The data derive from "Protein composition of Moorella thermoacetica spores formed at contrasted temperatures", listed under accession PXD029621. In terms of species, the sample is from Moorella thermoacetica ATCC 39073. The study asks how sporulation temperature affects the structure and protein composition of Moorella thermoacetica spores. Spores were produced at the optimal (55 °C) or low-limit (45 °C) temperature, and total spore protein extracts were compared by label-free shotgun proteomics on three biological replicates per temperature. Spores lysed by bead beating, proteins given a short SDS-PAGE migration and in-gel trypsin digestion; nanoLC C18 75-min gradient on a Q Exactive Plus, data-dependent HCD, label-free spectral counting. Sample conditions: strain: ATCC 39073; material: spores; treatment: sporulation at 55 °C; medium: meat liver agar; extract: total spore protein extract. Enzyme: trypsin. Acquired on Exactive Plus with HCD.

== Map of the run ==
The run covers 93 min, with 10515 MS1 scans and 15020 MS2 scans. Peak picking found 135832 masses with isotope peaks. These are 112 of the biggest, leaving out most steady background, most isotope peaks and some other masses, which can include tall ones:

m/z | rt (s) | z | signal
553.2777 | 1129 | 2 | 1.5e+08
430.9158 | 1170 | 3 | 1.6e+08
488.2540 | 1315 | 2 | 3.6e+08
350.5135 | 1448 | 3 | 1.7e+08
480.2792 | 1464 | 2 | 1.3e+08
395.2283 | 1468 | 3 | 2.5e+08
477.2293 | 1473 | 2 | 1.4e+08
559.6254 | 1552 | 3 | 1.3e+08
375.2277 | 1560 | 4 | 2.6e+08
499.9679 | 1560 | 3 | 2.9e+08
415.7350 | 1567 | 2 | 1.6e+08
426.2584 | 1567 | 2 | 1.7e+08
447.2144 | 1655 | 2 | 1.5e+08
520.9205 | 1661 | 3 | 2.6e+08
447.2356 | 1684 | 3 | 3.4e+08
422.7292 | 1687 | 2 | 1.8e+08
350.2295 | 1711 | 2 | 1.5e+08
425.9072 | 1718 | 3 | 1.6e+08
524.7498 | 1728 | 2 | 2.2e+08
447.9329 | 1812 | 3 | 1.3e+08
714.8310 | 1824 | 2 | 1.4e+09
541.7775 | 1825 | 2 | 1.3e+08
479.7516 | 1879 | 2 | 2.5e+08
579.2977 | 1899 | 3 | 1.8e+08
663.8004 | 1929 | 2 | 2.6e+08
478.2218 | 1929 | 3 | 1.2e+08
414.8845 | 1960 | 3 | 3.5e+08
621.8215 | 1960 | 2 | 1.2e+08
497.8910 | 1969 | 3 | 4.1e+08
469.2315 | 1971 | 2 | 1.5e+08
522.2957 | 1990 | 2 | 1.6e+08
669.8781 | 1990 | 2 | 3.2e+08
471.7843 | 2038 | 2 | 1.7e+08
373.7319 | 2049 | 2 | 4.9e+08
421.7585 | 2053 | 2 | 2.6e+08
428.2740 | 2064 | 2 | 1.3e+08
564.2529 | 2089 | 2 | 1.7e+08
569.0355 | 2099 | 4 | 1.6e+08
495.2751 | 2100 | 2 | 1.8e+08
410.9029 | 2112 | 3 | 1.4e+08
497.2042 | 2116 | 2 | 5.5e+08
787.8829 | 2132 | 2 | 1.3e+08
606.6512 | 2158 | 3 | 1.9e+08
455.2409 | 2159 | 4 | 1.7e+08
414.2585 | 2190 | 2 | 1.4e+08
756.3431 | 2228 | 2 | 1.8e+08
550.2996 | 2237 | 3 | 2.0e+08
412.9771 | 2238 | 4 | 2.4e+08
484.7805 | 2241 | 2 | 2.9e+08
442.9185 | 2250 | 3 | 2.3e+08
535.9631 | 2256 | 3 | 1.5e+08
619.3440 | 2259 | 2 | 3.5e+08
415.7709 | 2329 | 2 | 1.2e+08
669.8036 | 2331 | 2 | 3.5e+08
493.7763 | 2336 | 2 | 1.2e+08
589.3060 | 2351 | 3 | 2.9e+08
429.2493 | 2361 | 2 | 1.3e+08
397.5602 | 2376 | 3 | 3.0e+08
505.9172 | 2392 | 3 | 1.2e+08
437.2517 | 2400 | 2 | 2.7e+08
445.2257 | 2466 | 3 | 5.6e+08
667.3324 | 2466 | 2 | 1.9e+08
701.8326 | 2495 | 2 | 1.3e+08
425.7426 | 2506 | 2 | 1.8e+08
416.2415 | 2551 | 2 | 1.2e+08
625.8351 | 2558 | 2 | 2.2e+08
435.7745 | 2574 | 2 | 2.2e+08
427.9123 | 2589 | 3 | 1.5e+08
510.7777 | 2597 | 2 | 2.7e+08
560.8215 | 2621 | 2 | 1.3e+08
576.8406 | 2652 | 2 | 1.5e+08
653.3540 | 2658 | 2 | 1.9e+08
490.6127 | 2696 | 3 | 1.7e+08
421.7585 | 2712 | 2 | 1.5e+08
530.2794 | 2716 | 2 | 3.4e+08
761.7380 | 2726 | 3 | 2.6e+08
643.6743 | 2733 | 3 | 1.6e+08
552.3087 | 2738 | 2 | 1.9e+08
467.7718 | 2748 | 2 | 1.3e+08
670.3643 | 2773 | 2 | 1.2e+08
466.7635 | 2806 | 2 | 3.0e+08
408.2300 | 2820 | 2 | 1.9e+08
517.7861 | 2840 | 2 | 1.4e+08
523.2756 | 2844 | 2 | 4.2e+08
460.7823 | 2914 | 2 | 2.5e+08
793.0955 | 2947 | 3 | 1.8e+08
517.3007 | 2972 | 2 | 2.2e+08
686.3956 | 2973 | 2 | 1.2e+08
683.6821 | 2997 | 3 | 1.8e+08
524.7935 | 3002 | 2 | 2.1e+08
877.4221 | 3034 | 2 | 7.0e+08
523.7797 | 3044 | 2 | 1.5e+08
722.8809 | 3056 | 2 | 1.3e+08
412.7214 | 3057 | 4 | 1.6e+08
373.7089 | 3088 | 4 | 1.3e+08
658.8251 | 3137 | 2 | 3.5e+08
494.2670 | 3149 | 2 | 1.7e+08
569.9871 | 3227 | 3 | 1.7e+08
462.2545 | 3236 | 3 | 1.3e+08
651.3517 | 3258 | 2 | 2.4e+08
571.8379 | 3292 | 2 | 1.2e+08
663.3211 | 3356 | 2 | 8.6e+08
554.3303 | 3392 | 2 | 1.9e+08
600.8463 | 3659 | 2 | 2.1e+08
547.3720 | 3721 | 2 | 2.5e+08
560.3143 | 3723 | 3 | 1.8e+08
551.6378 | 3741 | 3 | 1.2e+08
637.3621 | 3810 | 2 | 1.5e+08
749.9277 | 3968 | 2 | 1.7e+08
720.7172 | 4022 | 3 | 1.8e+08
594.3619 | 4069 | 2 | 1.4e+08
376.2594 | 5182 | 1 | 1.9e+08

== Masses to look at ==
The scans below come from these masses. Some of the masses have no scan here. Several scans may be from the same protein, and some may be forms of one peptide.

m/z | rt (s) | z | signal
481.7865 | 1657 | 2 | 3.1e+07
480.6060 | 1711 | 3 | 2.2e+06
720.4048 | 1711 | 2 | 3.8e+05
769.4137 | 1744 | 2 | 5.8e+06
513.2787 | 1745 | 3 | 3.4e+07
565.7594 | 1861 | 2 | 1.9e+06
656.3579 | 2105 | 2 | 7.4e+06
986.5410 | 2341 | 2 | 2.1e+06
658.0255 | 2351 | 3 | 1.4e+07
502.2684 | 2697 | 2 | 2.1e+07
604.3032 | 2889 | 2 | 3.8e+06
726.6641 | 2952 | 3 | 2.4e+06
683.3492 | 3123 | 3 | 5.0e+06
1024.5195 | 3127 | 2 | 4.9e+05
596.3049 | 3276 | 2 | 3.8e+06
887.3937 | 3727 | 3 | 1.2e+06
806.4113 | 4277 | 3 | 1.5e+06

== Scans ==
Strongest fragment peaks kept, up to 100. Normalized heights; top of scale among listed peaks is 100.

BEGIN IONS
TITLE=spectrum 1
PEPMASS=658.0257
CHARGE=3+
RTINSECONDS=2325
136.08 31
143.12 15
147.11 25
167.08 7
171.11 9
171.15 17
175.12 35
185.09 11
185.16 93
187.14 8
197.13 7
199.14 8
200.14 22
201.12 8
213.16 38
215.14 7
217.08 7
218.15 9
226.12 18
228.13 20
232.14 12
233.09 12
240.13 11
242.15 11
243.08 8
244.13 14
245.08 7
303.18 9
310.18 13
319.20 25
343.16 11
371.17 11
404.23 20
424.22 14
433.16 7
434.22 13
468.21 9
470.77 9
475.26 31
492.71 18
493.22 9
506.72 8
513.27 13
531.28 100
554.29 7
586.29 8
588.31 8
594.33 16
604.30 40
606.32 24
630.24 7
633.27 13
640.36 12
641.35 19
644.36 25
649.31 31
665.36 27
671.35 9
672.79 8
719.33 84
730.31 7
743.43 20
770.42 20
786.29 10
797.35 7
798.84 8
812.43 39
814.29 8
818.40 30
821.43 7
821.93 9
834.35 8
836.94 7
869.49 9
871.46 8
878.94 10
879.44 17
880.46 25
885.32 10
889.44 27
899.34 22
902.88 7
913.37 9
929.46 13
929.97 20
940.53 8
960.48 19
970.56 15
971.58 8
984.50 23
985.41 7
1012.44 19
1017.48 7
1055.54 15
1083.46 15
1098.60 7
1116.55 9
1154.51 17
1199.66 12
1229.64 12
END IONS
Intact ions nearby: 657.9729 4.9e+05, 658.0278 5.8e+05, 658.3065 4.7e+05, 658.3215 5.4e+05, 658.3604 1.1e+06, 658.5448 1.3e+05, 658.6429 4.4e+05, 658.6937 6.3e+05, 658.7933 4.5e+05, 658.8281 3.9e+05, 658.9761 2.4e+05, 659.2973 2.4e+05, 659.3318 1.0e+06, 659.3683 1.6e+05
Candidates:
  VLSSEEKTQGGIVLPDTAK - 0.99
Ion assignments: 531.28 = y5 | 185.16 = a2 | 213.16 = b2 | 147.11 = y1 | 644.36 = y6 | 319.20 = y3 | 880.46 = y17++ | 984.50 = b9-H2O | 200.14 = y2-H2O | 228.13 = internal GGI | 743.43 = y7 | 970.56 = y10 | 513.27 = y5-H2O | 434.22 = y4 | 1229.64 = b12 | 1199.66 = y12 | 1116.55 = b11 | 218.15 = y2 | 201.12 = y2-NH3 | 433.16 = internal SSEE | 836.94 = y16++

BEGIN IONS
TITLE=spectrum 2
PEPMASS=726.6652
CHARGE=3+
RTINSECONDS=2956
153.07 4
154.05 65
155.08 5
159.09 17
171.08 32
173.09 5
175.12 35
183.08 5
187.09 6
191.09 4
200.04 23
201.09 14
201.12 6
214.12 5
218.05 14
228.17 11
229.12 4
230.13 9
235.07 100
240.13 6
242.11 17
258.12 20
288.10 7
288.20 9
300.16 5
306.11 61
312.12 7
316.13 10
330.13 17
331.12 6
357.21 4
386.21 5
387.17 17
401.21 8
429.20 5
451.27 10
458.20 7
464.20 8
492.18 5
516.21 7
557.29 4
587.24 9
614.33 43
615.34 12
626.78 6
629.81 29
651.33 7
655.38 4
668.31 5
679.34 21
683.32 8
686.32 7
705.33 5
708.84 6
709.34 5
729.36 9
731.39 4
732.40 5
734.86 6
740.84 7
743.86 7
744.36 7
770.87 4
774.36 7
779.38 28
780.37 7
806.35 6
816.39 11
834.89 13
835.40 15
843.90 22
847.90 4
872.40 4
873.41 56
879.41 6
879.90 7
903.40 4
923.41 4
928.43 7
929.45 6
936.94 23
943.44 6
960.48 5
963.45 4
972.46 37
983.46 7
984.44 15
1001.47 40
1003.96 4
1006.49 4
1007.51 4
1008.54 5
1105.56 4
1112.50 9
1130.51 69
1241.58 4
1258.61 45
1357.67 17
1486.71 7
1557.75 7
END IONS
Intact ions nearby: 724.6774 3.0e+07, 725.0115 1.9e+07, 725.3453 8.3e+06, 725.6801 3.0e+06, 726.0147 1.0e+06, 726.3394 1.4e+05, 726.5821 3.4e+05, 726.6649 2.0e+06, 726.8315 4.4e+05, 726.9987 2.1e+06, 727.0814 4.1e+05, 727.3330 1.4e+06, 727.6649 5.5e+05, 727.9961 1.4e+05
Candidates:
  SM(ox)AWEAEVKEQGSDYYIR - 0.99
Ion assignments: 235.07 = b2 | 1130.51 = y9 | 306.11 = b3 | 873.41 = y7 | 1258.61 = y10 | 614.33 = y4 | 1001.47 = y8 | 972.46 = y16++ | 175.12 = y1 | 171.08 = b2-CH4SO | 629.81 = y10++ | 779.38 = y13++ | 936.94 = y15++ | 843.90 = y14++ | 679.34 = y11++ | 258.12 = internal AW | 1357.67 = y11 | 159.09 = imm. W | 242.11 = b3-CH4SO | 387.17 = internal AWE | 330.13 = internal EAE | 984.44 = y8-NH3 | 835.40 = y14-NH3++ | 201.09 = internal EA | 834.89 = y14-H2O++ | 228.17 = internal VK | 816.39 = y6 | 316.13 = internal WE | 451.27 = y3 | 288.20 = y2 | 1112.50 = y9-H2O | 230.13 = internal AW-CO | 729.36 = y5 | 288.10 = b3-H2O | 744.36 = y12++ iso1 | 1486.71 = y12 | 312.12 = internal EAE-H2O | 983.46 = y8-H2O | 1557.75 = y13 | 516.21 = internal WEAE | 458.20 = internal AWEA | 928.43 = y15-NH3++ | 743.86 = y12++ | 734.86 = y12-H2O++ | 201.12 = internal EV-CO | 429.20 = internal EAEV | 705.33 = parent-CH4SO+++ | 173.09 = internal EA-CO | 300.16 = internal AEV | 183.08 = internal EA-H2O | 770.87 = y13-NH3++ | 963.45 = y16-H2O++ | 357.21 = internal EVK | 229.12 = internal EV | 1241.58 = y10-NH3

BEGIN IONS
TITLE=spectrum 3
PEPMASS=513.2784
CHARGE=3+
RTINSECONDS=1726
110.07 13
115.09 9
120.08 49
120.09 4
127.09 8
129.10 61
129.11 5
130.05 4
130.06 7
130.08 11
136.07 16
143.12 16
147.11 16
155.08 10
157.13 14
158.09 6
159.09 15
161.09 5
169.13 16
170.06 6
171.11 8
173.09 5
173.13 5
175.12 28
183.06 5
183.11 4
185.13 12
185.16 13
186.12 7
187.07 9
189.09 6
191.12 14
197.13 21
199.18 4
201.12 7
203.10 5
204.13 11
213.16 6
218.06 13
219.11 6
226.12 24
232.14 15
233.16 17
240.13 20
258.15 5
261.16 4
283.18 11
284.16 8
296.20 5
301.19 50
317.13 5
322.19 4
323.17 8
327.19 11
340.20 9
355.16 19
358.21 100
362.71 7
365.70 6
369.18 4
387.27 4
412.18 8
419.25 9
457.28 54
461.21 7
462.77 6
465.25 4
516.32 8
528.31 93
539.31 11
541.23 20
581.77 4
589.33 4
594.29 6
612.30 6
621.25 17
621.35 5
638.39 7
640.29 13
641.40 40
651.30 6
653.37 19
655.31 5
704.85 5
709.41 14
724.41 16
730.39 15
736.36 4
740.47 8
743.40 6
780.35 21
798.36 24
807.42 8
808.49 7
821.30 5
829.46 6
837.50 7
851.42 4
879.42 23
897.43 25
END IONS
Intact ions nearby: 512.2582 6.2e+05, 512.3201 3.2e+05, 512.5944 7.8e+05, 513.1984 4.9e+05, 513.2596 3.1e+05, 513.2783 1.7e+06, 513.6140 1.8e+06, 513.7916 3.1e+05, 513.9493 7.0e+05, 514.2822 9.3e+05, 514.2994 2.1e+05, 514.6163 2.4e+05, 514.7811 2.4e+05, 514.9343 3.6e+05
Candidates:
  EKPQEGEVIAVGPGK - 0.99
Ion assignments: 358.21 = y4 | 528.31 = y6 | 129.10 = y1-H2O | 457.28 = y5 | 301.19 = y3 | 641.40 = y7 | 897.43 = b8 | 798.36 = b7 | 879.42 = b8-H2O | 780.35 = b7-H2O | 240.13 = b2-H2O | 541.23 = internal PQEGE | 355.16 = internal PQE | 147.11 = y1 | 640.29 = internal PQEGEV | 130.08 = y1-NH3 | 204.13 = y2 | 283.18 = y3-H2O | 340.20 = y4-H2O | 740.47 = y8 | 284.16 = y3-NH3 | 412.18 = internal PQEG | 186.12 = y2-H2O | 651.30 = b6-H2O | 612.30 = b5 | 594.29 = b5-H2O | 258.15 = b2 | 465.25 = b4-H2O

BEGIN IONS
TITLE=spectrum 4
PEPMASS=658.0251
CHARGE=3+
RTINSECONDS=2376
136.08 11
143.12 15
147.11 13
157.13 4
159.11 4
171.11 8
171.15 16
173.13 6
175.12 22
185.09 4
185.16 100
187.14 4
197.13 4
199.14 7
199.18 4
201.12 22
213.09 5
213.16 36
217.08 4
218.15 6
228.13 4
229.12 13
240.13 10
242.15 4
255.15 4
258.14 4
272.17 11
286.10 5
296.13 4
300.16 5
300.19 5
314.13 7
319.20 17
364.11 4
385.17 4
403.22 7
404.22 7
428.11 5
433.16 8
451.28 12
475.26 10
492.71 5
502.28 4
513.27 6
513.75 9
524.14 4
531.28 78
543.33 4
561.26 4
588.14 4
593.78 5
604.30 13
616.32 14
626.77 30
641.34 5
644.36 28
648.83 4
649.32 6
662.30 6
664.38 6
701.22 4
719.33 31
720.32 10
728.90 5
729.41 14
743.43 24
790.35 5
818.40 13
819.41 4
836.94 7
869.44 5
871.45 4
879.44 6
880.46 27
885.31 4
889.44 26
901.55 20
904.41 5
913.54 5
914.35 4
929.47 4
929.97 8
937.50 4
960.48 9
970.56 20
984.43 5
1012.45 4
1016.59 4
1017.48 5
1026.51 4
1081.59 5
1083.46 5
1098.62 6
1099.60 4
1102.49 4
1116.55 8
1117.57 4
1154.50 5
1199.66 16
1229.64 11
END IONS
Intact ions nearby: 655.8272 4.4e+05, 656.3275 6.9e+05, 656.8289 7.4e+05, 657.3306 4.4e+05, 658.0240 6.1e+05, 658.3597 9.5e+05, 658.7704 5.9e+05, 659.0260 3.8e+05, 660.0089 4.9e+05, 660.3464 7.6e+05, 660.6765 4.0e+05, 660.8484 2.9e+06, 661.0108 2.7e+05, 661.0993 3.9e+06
Same precursor as scan 1. Recurring here: scan 1's y3, y5, y6, y7, y10, y12, y16++ and y17++.
Candidates:
  VLSSEEKTQGGIVLPDTAK - 0.99
Ion assignments: 185.16 = a2 | 531.28 = y5 | 213.16 = b2 | 644.36 = y6 | 880.46 = y17++ | 743.43 = y7 | 201.12 = y2-NH3 | 970.56 = y10 | 319.20 = y3 | 1199.66 = y12 | 143.12 = internal GI-CO | 147.11 = y1 | 1229.64 = b12 | 240.13 = internal EK-H2O | 171.11 = internal GI | 1116.55 = b11 | 433.16 = internal SSEE | 314.13 = internal PDT | 836.94 = y16++ | 664.38 = y13++ | 1098.62 = y11 | 513.27 = y5-H2O | 218.15 = y2 | 213.09 = internal PD | 728.90 = y14++ | 300.19 = b3 | 1081.59 = y11-NH3 | 871.45 = y17-H2O++ | 385.17 = internal PDTA | 258.14 = internal EK | 217.08 = internal SE | 228.13 = internal GGI | 185.09 = internal PD-CO | 296.13 = internal PDT-H2O

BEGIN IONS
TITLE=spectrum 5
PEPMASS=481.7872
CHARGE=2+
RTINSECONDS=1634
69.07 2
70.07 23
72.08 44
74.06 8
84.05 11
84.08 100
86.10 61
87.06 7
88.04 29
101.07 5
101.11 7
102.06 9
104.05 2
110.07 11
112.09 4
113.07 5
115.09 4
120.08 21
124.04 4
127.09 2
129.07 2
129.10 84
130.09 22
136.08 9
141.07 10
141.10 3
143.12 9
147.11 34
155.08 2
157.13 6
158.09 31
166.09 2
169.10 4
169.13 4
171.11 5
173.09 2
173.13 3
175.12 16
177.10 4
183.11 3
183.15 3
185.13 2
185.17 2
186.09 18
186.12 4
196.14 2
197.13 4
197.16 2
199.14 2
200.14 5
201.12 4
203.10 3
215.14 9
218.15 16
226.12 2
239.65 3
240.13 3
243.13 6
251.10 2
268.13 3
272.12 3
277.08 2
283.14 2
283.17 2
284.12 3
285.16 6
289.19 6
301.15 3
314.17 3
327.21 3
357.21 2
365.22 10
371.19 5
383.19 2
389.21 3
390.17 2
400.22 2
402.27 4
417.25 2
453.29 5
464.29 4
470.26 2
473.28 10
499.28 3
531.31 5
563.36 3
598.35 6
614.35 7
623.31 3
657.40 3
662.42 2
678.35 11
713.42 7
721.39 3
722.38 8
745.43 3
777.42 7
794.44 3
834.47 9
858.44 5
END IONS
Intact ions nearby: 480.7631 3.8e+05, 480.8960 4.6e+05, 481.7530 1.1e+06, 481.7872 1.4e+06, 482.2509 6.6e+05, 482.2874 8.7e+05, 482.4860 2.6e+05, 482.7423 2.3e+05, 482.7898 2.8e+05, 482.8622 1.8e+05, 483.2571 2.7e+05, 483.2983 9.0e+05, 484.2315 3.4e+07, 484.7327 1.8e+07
Candidates:
  KGDVVVFAK - 0.99
Ion assignments: 84.08 = imm. K-NH3 | 129.10 = y1-H2O | 72.08 = imm. V | 147.11 = y1 | 88.04 = imm. D | 130.09 = y1-NH3 | 120.08 = imm. F | 218.15 = y2 | 473.28 = parent-NH3++ | 365.22 = y3 | 834.47 = y8 | 101.11 = a1 | 598.35 = b6 | 371.19 = internal GDVV | 200.14 = y2-H2O | 169.10 = b2-NH3 | 464.29 = y4 | 201.12 = y2-NH3 | 186.12 = b2 | 499.28 = b5 | 272.12 = internal GDV | 563.36 = y5 | 745.43 = b7 | 284.12 = b3-NH3 | 301.15 = b3 | 314.17 = internal DVV | 400.22 = b4 | 383.19 = b4-NH3 | 417.25 = internal VVFA | 662.42 = y6 | 283.14 = b3-H2O
Apparently also in the isolation window: NAVM(ox)ELAAK [z=2] - 186.09 = b2 | 285.16 = b3 | 289.19 = y3 | 402.27 = y4 | 531.31 = y5 | 678.35 = y6 | 777.42 = y7

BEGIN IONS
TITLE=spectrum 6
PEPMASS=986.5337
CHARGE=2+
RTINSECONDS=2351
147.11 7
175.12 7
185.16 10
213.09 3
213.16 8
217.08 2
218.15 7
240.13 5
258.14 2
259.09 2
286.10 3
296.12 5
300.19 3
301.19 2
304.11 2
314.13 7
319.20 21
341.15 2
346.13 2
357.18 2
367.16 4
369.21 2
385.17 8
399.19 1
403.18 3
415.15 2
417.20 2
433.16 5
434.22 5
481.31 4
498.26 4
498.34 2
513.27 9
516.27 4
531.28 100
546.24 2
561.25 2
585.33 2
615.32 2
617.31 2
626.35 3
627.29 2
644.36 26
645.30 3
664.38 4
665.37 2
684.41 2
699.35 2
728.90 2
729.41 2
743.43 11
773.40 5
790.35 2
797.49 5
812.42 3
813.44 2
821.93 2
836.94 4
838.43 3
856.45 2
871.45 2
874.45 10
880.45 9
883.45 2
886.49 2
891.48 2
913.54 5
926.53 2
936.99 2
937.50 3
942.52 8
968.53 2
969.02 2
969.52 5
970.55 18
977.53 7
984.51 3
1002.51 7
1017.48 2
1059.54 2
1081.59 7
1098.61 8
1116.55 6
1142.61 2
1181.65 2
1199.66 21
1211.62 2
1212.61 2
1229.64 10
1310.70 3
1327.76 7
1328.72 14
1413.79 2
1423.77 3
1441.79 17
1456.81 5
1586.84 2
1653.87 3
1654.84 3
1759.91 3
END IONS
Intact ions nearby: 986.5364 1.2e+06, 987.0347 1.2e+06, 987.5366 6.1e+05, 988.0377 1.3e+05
The same neutral mass as scan 4, at another charge and at about the same time. Recurring here: scan 4's y7, y10, y11, y12, y13++, y14++, y16++ and y17++.
Candidates:
  VLSSEEKTQGGIVLPDTAK - 0.99
Ion assignments: 531.28 = y5 | 644.36 = y6 | 1199.66 = y12 | 319.20 = y3 | 970.55 = y10 | 1441.79 = b14 | 1328.72 = b13 | 743.43 = y7 | 874.45 = b8 | 1229.64 = b12 | 185.16 = a2 | 880.45 = y17++ | 513.27 = y5-H2O | 385.17 = internal PDTA | 213.16 = b2 | 1098.61 = y11 | 218.15 = y2 | 1327.76 = y13 | 1002.51 = b9 | 977.53 = parent-H2O++ | 147.11 = y1 | 314.13 = internal PDT | 1081.59 = y11-NH3 | 1116.55 = b11 | 773.40 = b7 | 1456.81 = y14 | 433.16 = internal SSEE | 240.13 = internal EK-H2O | 913.54 = y9 | 434.22 = y4 | 296.12 = internal PDT-H2O | 836.94 = y16++ | 498.26 = b5-H2O | 664.38 = y13++ | 516.27 = b5 | 1423.77 = b14-H2O | 213.09 = internal PD | 645.30 = b6 | 1310.70 = b13-H2O | 1653.87 = b16 | 286.10 = internal SSE-H2O | 626.35 = y6-H2O | 1759.91 = y17 | 984.51 = b9-H2O | 300.19 = b3 | 937.50 = y18++ iso1 | 615.32 = b12++ | 346.13 = internal SEE | 1059.54 = b10 | 217.08 = internal SE | 369.21 = b4-H2O | 1212.61 = b12-NH3 | 1181.65 = y12-H2O | 1211.62 = b12-H2O | 729.41 = y14++ iso1 | 728.90 = y14++ | 871.45 = y17-H2O++ | 301.19 = y3-H2O | 258.14 = internal EK | 304.11 = internal SSE | 1413.79 = a14 | 936.99 = y18++ | 259.09 = internal EE | 417.20 = y4-NH3 | 617.31 = a6

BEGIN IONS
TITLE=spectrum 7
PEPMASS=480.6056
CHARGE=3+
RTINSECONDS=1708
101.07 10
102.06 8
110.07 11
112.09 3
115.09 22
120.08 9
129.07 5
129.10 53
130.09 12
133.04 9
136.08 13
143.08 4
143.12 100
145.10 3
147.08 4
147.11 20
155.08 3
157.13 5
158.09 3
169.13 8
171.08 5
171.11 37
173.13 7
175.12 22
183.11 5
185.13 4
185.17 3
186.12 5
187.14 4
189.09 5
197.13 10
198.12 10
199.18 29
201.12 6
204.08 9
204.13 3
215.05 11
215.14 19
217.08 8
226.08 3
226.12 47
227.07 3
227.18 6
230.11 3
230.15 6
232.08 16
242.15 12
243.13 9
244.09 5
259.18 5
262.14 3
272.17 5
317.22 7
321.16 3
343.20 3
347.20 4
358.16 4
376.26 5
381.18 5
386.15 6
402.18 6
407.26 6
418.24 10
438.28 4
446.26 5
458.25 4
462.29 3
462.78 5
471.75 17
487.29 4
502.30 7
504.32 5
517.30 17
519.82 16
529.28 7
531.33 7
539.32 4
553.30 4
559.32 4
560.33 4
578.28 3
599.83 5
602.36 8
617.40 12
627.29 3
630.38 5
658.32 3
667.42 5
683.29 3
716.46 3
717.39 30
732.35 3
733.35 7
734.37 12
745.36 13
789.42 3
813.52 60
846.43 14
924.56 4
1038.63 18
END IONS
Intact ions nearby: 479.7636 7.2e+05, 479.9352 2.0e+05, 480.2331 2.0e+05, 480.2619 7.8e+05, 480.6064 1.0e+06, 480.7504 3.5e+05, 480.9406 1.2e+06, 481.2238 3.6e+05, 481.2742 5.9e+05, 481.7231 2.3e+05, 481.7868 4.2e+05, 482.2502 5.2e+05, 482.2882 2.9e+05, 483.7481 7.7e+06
Candidates:
  GLAC(cam)PQPVIQTKK - 0.99
Ion assignments: 143.12 = a2 | 813.52 = y7 | 129.10 = y1-H2O | 171.11 = b2 | 147.11 = y1 | 1038.63 = y9 | 519.82 = y9++ | 617.40 = y5 | 130.09 = y1-NH3 | 242.15 = b3 | 101.07 = imm. Q | 133.04 = imm. C(cam) | 407.26 = y7++ | 386.15 = internal C(cam)PQ | 402.18 = b4 | 376.26 = y3 | 599.83 = y10++ | 462.78 = y8-NH3++ | 539.32 = internal PVIQT | 924.56 = y8-NH3 | 487.29 = y4-NH3 | 716.46 = y6 | 627.29 = b6 | 462.29 = y8-H2O++ | 343.20 = internal IQT
Apparently also in the isolation window: IEDALAATR [z=2] - 175.12 = y1 | 243.13 = b2 | 347.20 = y3 | 358.16 = b3 | 418.24 = y4 | 531.33 = y5 | 602.36 = y6 | 717.39 = y7 | 846.43 = y8

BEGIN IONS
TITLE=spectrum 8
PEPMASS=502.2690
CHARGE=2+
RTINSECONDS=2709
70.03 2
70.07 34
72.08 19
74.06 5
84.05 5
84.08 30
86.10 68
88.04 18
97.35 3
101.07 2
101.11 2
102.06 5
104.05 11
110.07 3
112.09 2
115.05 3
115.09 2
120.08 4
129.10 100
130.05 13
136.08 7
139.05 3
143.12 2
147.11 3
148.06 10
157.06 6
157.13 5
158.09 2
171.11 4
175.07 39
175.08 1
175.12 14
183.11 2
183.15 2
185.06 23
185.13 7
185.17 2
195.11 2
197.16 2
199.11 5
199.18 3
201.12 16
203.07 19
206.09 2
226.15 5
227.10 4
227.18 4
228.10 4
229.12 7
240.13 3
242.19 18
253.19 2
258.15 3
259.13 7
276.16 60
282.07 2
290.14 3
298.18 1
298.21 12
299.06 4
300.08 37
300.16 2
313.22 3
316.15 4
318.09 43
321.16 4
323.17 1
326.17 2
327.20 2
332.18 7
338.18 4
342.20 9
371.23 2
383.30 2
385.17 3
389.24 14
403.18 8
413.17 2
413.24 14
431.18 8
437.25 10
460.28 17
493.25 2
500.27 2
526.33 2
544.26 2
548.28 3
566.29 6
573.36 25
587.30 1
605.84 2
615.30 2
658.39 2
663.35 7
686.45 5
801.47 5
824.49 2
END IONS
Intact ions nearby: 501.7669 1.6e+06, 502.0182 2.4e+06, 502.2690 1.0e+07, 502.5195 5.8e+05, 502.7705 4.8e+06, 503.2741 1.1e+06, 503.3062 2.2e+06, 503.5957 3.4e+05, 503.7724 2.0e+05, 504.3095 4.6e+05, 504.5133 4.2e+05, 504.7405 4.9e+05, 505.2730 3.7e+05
Candidates:
  DSDILAIKE - 0.99
Ion assignments: 86.10 = imm. L/I | 276.16 = y2 | 318.09 = b3 | 175.07 = a2 | 300.08 = b3-H2O | 84.08 = imm. K-NH3 | 573.36 = y5 | 185.06 = b2-H2O | 203.07 = b2 | 88.04 = a1 | 242.19 = internal IK | 460.28 = y4 | 201.12 = internal DI-CO | 413.24 = internal DILA | 389.24 = y3 | 130.05 = y1-H2O | 298.21 = internal ILA | 148.06 = y1 | 342.20 = internal DIL | 431.18 = b4 | 403.18 = a4 | 259.13 = y2-NH3 | 185.13 = internal LA | 229.12 = internal DI | 84.05 = imm. E-H2O | 102.06 = imm. E | 686.45 = y6 | 157.13 = internal LA-CO | 801.47 = y7 | 227.18 = internal IL | 316.15 = internal SDI | 258.15 = y2-H2O | 313.22 = internal AIK | 199.18 = internal IL-CO | 101.11 = imm. K | 615.30 = b6 | 413.17 = b4-H2O | 544.26 = b5 | 371.23 = y3-H2O | 587.30 = a6

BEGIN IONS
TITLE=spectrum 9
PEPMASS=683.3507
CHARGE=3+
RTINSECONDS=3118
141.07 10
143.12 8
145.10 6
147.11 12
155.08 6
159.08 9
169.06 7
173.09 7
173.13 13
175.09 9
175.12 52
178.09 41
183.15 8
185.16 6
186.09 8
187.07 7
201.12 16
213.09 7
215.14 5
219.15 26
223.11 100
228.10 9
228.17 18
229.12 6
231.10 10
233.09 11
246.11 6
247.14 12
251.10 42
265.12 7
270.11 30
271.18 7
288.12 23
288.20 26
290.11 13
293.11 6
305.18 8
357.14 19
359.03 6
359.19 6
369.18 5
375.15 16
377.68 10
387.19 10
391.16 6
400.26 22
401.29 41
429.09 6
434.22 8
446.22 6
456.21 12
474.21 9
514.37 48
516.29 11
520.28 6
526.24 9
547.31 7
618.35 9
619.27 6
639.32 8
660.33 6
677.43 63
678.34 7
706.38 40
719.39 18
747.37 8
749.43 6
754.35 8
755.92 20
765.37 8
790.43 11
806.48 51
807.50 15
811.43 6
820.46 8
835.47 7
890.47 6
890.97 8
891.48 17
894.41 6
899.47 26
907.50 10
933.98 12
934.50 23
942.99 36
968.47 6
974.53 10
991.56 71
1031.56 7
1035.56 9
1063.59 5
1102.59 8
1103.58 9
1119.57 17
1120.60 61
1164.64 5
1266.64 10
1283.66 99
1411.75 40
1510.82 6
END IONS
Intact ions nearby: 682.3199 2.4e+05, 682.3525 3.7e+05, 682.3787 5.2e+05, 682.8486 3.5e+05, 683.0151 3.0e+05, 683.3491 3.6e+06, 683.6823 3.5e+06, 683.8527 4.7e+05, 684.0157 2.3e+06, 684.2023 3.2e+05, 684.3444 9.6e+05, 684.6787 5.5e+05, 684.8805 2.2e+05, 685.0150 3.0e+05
Candidates:
  YSGTEVKYEGQEYLIIR - 0.99
Ion assignments: 223.11 = a2 | 1283.66 = y10 | 991.56 = y8 | 677.43 = y5 | 1120.60 = y9 | 175.12 = y1 | 806.48 = y6 | 514.37 = y4 | 251.10 = b2 | 401.29 = y3 | 706.38 = y11++ | 1411.75 = y11 | 942.99 = y16++ | 270.11 = internal GTE-H2O | 288.20 = y2 | 899.47 = y15++ | 288.12 = internal GTE | 755.92 = y12++ | 228.17 = internal VK | 375.15 = internal SGTE | 201.12 = internal EV-CO | 290.11 = b3-H2O | 456.21 = b8-NH3++ | 933.98 = y16-H2O++ | 233.09 = b2-H2O | 974.53 = y8-NH3 | 231.10 = internal TE | 387.19 = internal GTEV | 141.07 = internal GT-H2O | 1266.64 = y10-NH3 | 228.10 = internal SGT-H2O | 159.08 = internal GT | 1103.58 = y9-NH3 | 765.37 = b7 | 890.97 = y15-NH3++ | 186.09 = internal GQ | 747.37 = b7-H2O | 1102.59 = y9-H2O | 169.06 = internal EG-H2O | 271.18 = y2-NH3 | 213.09 = internal TE-H2O | 265.12 = internal YE-CO | 187.07 = internal EG | 890.47 = y15-H2O++ | 811.43 = y13-H2O++ | 293.11 = internal YE | 229.12 = internal EV | 246.11 = internal SGT | 1510.82 = y12 | 619.27 = b6-H2O | 520.28 = internal EVKY | 391.16 = b4-H2O

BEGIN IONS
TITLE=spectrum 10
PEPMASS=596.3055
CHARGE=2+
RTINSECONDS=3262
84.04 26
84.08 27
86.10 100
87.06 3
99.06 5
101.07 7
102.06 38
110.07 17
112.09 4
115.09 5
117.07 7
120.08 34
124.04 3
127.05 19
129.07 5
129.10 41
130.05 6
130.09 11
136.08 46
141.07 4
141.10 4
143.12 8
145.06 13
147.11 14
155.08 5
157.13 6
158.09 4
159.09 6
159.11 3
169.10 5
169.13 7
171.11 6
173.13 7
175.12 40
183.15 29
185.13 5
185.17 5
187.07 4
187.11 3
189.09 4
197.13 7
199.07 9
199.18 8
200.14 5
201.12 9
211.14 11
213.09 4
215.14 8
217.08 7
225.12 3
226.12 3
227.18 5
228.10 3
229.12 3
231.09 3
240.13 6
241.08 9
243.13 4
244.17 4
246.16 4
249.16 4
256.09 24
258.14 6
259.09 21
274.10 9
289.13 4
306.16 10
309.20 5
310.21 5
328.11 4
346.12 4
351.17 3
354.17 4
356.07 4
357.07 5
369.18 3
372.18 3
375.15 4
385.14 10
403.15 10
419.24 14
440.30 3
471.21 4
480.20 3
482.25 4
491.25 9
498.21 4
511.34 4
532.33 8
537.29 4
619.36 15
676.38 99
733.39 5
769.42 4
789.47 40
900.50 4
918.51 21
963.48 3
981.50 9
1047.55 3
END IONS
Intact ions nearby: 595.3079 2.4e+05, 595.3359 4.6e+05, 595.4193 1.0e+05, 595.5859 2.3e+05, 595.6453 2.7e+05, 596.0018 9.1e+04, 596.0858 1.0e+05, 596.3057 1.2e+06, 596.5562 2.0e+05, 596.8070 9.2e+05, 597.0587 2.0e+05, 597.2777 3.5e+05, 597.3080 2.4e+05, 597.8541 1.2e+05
Candidates:
  GSEELGSILMR - 0.99
Ion assignments: 86.10 = imm. L/I | 676.38 = y6 | 175.12 = y1 | 789.47 = y7 | 102.06 = imm. E | 84.04 = imm. E-H2O | 256.09 = b3-H2O | 259.09 = internal EE | 918.51 = y8 | 127.05 = b2-H2O | 619.36 = y5 | 419.24 = y3 | 145.06 = b2 | 306.16 = y2 | 403.15 = b4 | 385.14 = b4-H2O | 201.12 = internal SI | 274.10 = b3 | 241.08 = internal EE-H2O | 199.07 = internal SE-H2O | 199.18 = internal IL-CO | 532.33 = y4 | 143.12 = internal LG-CO | 215.14 = internal EL-CO | 217.08 = internal SE | 173.13 = internal SI-CO | 117.07 = a2 | 240.13 = internal LGS-H2O | 258.14 = internal LGS | 171.11 = internal LG | 227.18 = internal IL | 346.12 = internal SEE | 158.09 = y1-NH3 | 354.17 = internal EEL-H2O | 112.09 = imm. R-NH3 | 289.13 = y2-NH3 | 328.11 = internal SEE-H2O | 243.13 = internal EL | 189.09 = internal SE-CO | 900.50 = y8-H2O | 375.15 = a4 | 498.21 = b5-H2O | 1047.55 = y9 | 225.12 = internal EL-H2O | 372.18 = internal EEL

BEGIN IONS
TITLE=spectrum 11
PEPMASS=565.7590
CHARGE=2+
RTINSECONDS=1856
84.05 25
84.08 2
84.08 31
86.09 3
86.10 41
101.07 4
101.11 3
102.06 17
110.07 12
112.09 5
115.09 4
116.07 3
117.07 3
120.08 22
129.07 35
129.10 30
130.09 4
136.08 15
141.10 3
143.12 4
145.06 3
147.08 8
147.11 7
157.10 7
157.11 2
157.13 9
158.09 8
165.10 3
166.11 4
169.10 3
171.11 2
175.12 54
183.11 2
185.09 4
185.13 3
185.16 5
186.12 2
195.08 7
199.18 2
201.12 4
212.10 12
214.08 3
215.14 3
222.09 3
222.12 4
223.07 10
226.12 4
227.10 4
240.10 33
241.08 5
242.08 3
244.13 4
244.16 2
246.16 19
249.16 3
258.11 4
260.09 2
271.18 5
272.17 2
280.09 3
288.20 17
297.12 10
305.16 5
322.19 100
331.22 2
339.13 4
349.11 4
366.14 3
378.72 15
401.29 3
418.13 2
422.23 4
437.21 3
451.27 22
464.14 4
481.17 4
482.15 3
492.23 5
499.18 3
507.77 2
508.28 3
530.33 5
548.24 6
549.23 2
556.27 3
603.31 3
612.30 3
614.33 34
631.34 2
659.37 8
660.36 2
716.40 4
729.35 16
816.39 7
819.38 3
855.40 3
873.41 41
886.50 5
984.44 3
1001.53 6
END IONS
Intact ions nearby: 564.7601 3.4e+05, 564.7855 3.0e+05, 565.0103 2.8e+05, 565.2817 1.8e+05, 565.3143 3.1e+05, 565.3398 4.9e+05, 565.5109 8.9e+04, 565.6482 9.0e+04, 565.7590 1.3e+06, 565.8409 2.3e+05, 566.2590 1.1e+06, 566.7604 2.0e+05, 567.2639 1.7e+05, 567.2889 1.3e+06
Against scan 2, this peptide measures about 1047.47 Da lighter. The peaks in common include scan 2's y1, y2, y3, y4, y5, y6 and y7.
Candidates:
  EQGSDYYIR - 0.99
Ion assignments: 175.12 = y1 | 86.10 = imm. L/I | 873.41 = y7 | 614.33 = y4 | 240.10 = b2-H2O | 451.27 = y3 | 102.06 = a1 | 288.20 = y2 | 729.35 = y5 | 136.08 = imm. Y | 297.12 = b3-H2O | 158.09 = y1-NH3 | 816.39 = y6 | 241.08 = b2-NH3 | 112.09 = imm. R-NH3 | 271.18 = y2-NH3 | 492.23 = y8-H2O++ | 101.07 = imm. Q | 258.11 = b2 | 984.44 = y8-NH3 | 855.40 = y7-H2O | 242.08 = internal GSD-H2O | 499.18 = b5-H2O | 437.21 = y7++ | 157.11 = y1-H2O | 260.09 = internal GSD

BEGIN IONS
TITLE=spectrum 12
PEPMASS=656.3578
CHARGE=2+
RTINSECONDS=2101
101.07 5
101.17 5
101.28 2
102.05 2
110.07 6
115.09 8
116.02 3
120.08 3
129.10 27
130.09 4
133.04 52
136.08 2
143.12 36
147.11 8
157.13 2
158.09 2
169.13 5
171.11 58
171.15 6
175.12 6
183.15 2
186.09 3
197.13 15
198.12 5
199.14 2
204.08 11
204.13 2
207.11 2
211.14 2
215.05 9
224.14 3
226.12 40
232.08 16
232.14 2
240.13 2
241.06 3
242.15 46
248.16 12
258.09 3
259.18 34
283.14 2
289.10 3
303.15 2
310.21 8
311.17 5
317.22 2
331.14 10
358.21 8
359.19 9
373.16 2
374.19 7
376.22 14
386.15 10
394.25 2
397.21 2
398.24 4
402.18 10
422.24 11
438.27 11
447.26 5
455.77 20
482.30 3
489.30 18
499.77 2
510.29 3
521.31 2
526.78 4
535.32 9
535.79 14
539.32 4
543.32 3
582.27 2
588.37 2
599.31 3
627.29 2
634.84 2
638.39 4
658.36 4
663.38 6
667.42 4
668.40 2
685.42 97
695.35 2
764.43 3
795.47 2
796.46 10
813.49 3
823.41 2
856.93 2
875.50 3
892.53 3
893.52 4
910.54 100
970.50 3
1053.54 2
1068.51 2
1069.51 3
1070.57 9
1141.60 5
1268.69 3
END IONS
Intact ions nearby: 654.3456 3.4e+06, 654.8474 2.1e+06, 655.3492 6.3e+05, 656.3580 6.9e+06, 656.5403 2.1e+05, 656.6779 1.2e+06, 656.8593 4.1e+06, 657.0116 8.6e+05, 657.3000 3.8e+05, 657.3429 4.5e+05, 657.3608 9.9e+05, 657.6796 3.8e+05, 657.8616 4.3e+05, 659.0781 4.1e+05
Relative to scan 7, the neutral mass is about 128.09 Da lighter. The peaks in common include scan 7's b2, b3, b4, b6 and y1. Moved by the same mass: that scan's y3 to 248.16 (y2 here), y5 to 489.30 (y4 here), y6 to 588.37 (y5 here), y7 to 685.42 (y6 here), y9 to 910.54 (y8 here).
Candidates:
  GLAC(cam)PQPVIQTK - 0.99
Ion assignments: 910.54 = y8 | 685.42 = y6 | 171.11 = b2 | 133.04 = imm. C(cam) | 242.15 = b3 | 226.12 = internal PQ | 143.12 = a2 | 129.10 = y1-H2O | 455.77 = y8++ | 489.30 = y4 | 232.08 = internal AC(cam) | 197.13 = internal PV | 535.79 = y9++ | 376.22 = y3 | 248.16 = y2 | 204.08 = internal AC(cam)-CO | 438.27 = internal QPVI | 422.24 = internal PQPV | 402.18 = b4 | 386.15 = internal C(cam)PQ | 796.46 = y7-NH3 | 535.32 = internal PQPVI | 1070.57 = y9 | 359.19 = y3-NH3 | 358.21 = y3-H2O | 147.11 = y1 | 310.21 = internal PVI | 374.19 = a4 | 663.38 = internal PQPVIQ | 447.26 = y8-NH3++ | 101.07 = imm. Q | 1141.60 = y10 | 169.13 = internal PV-CO | 198.12 = internal PQ-CO | 539.32 = internal PVIQT | 667.42 = y6-H2O | 398.24 = y7-H2O++ | 130.09 = y1-NH3 | 526.78 = y9-H2O++ | 892.53 = y8-H2O | 258.09 = internal C(cam)P | 813.49 = y7 | 224.14 = b3-H2O | 588.37 = y5 | 627.29 = b6 | 1053.54 = y9-NH3 | 668.40 = y6-NH3 | 823.41 = b8 | 795.47 = y7-H2O

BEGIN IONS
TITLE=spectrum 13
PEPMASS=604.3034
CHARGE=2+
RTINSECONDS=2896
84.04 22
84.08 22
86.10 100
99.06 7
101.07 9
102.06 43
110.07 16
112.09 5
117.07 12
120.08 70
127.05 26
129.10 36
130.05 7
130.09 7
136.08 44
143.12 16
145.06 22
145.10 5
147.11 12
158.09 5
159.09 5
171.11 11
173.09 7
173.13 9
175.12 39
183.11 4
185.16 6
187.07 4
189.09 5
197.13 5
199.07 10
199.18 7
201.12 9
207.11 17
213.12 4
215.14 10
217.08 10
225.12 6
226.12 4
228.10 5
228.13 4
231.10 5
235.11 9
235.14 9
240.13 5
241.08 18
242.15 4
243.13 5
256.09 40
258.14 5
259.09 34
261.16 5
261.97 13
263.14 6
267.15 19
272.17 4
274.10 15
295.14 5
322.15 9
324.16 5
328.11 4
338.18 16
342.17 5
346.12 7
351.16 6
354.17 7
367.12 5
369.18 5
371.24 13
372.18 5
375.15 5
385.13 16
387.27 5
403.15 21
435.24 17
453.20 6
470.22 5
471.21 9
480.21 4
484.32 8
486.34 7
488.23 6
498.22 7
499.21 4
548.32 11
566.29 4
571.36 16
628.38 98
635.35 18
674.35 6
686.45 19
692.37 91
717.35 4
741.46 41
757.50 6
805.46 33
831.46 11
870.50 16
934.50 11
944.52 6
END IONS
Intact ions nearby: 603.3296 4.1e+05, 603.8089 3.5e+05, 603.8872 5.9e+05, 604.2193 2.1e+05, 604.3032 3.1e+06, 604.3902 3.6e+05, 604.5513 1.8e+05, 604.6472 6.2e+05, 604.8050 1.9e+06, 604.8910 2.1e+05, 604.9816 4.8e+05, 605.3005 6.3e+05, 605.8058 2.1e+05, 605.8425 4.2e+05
Against scan 10, this peptide measures about 16.00 Da heavier. Recurring here: scan 10's b2, b3, b4 and y1. Moved by the same mass: scan 10's y2 to 322.15, y3 to 435.24, y4 to 548.32, y5 to 635.35, y6 to 692.37.
Candidates:
  GSEELGSILM(ox)R - 0.99
Ion assignments: 86.10 = imm. L/I | 628.38 = y6-CH4SO | 692.37 = y6 | 102.06 = imm. E | 741.46 = y7-CH4SO | 256.09 = b3-H2O | 175.12 = y1 | 805.46 = y7 | 127.05 = b2-H2O | 84.04 = imm. E-H2O | 145.06 = b2 | 403.15 = b4 | 635.35 = y5 | 435.24 = y3 | 571.36 = y5-CH4SO | 870.50 = y8-CH4SO | 338.18 = y6-NH3++ | 385.13 = b4-H2O | 274.10 = b3 | 371.24 = y3-CH4SO | 117.07 = a2 | 934.50 = y8 | 548.32 = y4 | 322.15 = y2 | 484.32 = y4-CH4SO | 498.22 = b5-H2O | 346.12 = internal SEE | 354.17 = internal EEL-H2O | 240.13 = internal LGS-H2O | 375.15 = a4 | 372.18 = internal EEL | 158.09 = y1-NH3 | 258.14 = internal LGS | 112.09 = imm. R-NH3 | 328.11 = internal SEE-H2O

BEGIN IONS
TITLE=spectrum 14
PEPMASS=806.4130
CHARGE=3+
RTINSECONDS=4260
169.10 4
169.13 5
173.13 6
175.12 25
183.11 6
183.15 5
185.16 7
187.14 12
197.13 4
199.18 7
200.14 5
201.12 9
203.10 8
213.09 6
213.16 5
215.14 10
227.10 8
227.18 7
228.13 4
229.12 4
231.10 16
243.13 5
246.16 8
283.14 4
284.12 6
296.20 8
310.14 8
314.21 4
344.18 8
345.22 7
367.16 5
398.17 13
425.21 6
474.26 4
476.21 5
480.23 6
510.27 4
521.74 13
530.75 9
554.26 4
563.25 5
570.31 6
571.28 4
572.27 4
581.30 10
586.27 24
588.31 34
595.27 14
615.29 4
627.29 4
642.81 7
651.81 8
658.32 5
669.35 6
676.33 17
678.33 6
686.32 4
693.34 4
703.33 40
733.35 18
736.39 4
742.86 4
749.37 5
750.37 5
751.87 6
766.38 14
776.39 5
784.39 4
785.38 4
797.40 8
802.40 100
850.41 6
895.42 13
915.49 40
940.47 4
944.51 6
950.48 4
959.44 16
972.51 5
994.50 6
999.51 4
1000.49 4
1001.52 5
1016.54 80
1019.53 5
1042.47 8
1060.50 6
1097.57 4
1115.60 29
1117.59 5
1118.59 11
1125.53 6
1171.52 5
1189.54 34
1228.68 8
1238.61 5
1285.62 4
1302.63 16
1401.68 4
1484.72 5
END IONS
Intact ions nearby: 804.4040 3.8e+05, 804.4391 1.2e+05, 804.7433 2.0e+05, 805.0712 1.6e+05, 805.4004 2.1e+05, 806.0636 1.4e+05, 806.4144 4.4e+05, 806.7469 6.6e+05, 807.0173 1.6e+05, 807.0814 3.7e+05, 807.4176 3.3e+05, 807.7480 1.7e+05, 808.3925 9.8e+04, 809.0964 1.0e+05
Candidates:
  KAM(ox)ESLGPETELVTIVDNEVAR - 0.99
Ion assignments: 802.40 = y7 | 1016.54 = y9 | 915.49 = y8 | 703.33 = y6 | 1189.54 = b11 | 588.31 = y5 | 1115.60 = y10 | 175.12 = y1 | 586.27 = b11-H2O++ | 733.35 = b7 | 676.33 = b6 | 959.44 = b9 | 231.10 = internal ET | 1302.63 = b12 | 595.27 = b11++ | 521.74 = b10-H2O++ | 187.14 = internal TI-CO | 215.14 = internal TI | 201.12 = internal SL | 530.75 = b10++ | 227.10 = internal PE | 246.16 = y2 | 296.20 = internal LVT-H2O | 203.10 = internal ET-CO | 651.81 = b12++ | 344.18 = internal TEL | 1042.47 = b10-H2O | 1228.68 = y11 | 185.16 = internal LV-CO | 642.81 = b12-H2O++ | 345.22 = y3 | 284.12 = internal GPE | 213.09 = internal ET-H2O | 1125.53 = b11-CH4SO | 183.11 = b2-NH3 | 173.13 = internal SL-CO | 751.87 = b14++ | 669.35 = b7-CH4SO | 1060.50 = b10 | 480.23 = b9++ | 658.32 = b6-H2O | 1171.52 = b11-H2O | 200.14 = b2 | 563.25 = b5 | 1238.61 = b12-CH4SO | 476.21 = b4 | 213.16 = internal LV | 243.13 = internal EL | 1484.72 = b14-H2O | 784.39 = y7-H2O | 229.12 = internal EV | 999.51 = y9-NH3 | 742.86 = b14-H2O++ | 474.26 = y4 | 1401.68 = b13 | 197.13 = internal TI-H2O | 314.21 = internal LVT | 571.28 = y5-NH3 | 785.38 = y7-NH3

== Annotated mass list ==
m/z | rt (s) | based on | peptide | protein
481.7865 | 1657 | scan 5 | KGDVVVFAK | groES
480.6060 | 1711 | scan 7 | GLAC(cam)PQPVIQTKK | SirA-like protein (Q2RM76)
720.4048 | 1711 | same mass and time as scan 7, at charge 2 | GLAC(cam)PQPVIQTKK | SirA-like protein (Q2RM76)
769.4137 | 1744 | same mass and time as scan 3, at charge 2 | EKPQEGEVIAVGPGK | groES
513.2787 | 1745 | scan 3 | EKPQEGEVIAVGPGK | groES
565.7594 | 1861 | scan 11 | EQGSDYYIR | SirA-like protein (Q2RM76)
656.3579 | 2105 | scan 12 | GLAC(cam)PQPVIQTK | SirA-like protein (Q2RM76)
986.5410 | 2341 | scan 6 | VLSSEEKTQGGIVLPDTAK | groES
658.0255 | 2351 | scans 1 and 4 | VLSSEEKTQGGIVLPDTAK | groES
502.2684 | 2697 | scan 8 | DSDILAIKE | groES
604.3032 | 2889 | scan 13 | GSEELGSILM(ox)R | SirA-like protein (Q2RM76)
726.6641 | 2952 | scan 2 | SM(ox)AWEAEVKEQGSDYYIR | SirA-like protein (Q2RM76)
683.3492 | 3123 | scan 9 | YSGTEVKYEGQEYLIIR | groES
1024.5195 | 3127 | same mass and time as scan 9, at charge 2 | YSGTEVKYEGQEYLIIR | groES
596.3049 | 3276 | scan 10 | GSEELGSILMR | SirA-like protein (Q2RM76)
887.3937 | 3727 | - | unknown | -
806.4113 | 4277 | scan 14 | KAM(ox)ESLGPETELVTIVDNEVAR | SirA-like protein (Q2RM76)

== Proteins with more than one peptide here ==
- Scans 1, 3, 4, 5, 6, 8 and 9: 5 peptides of Co-chaperonin GroES (groES, Q2RL14). These scans cover residues 13-46 and 60-94 of its 94 residues.
- Scans 2, 7, 10, 11, 12, 13 and 14: 6 peptides of SirA-like protein (Moth_0124, Q2RM76). These scans cover residues 9-42, 51-68 and 97-107 of its 193 residues.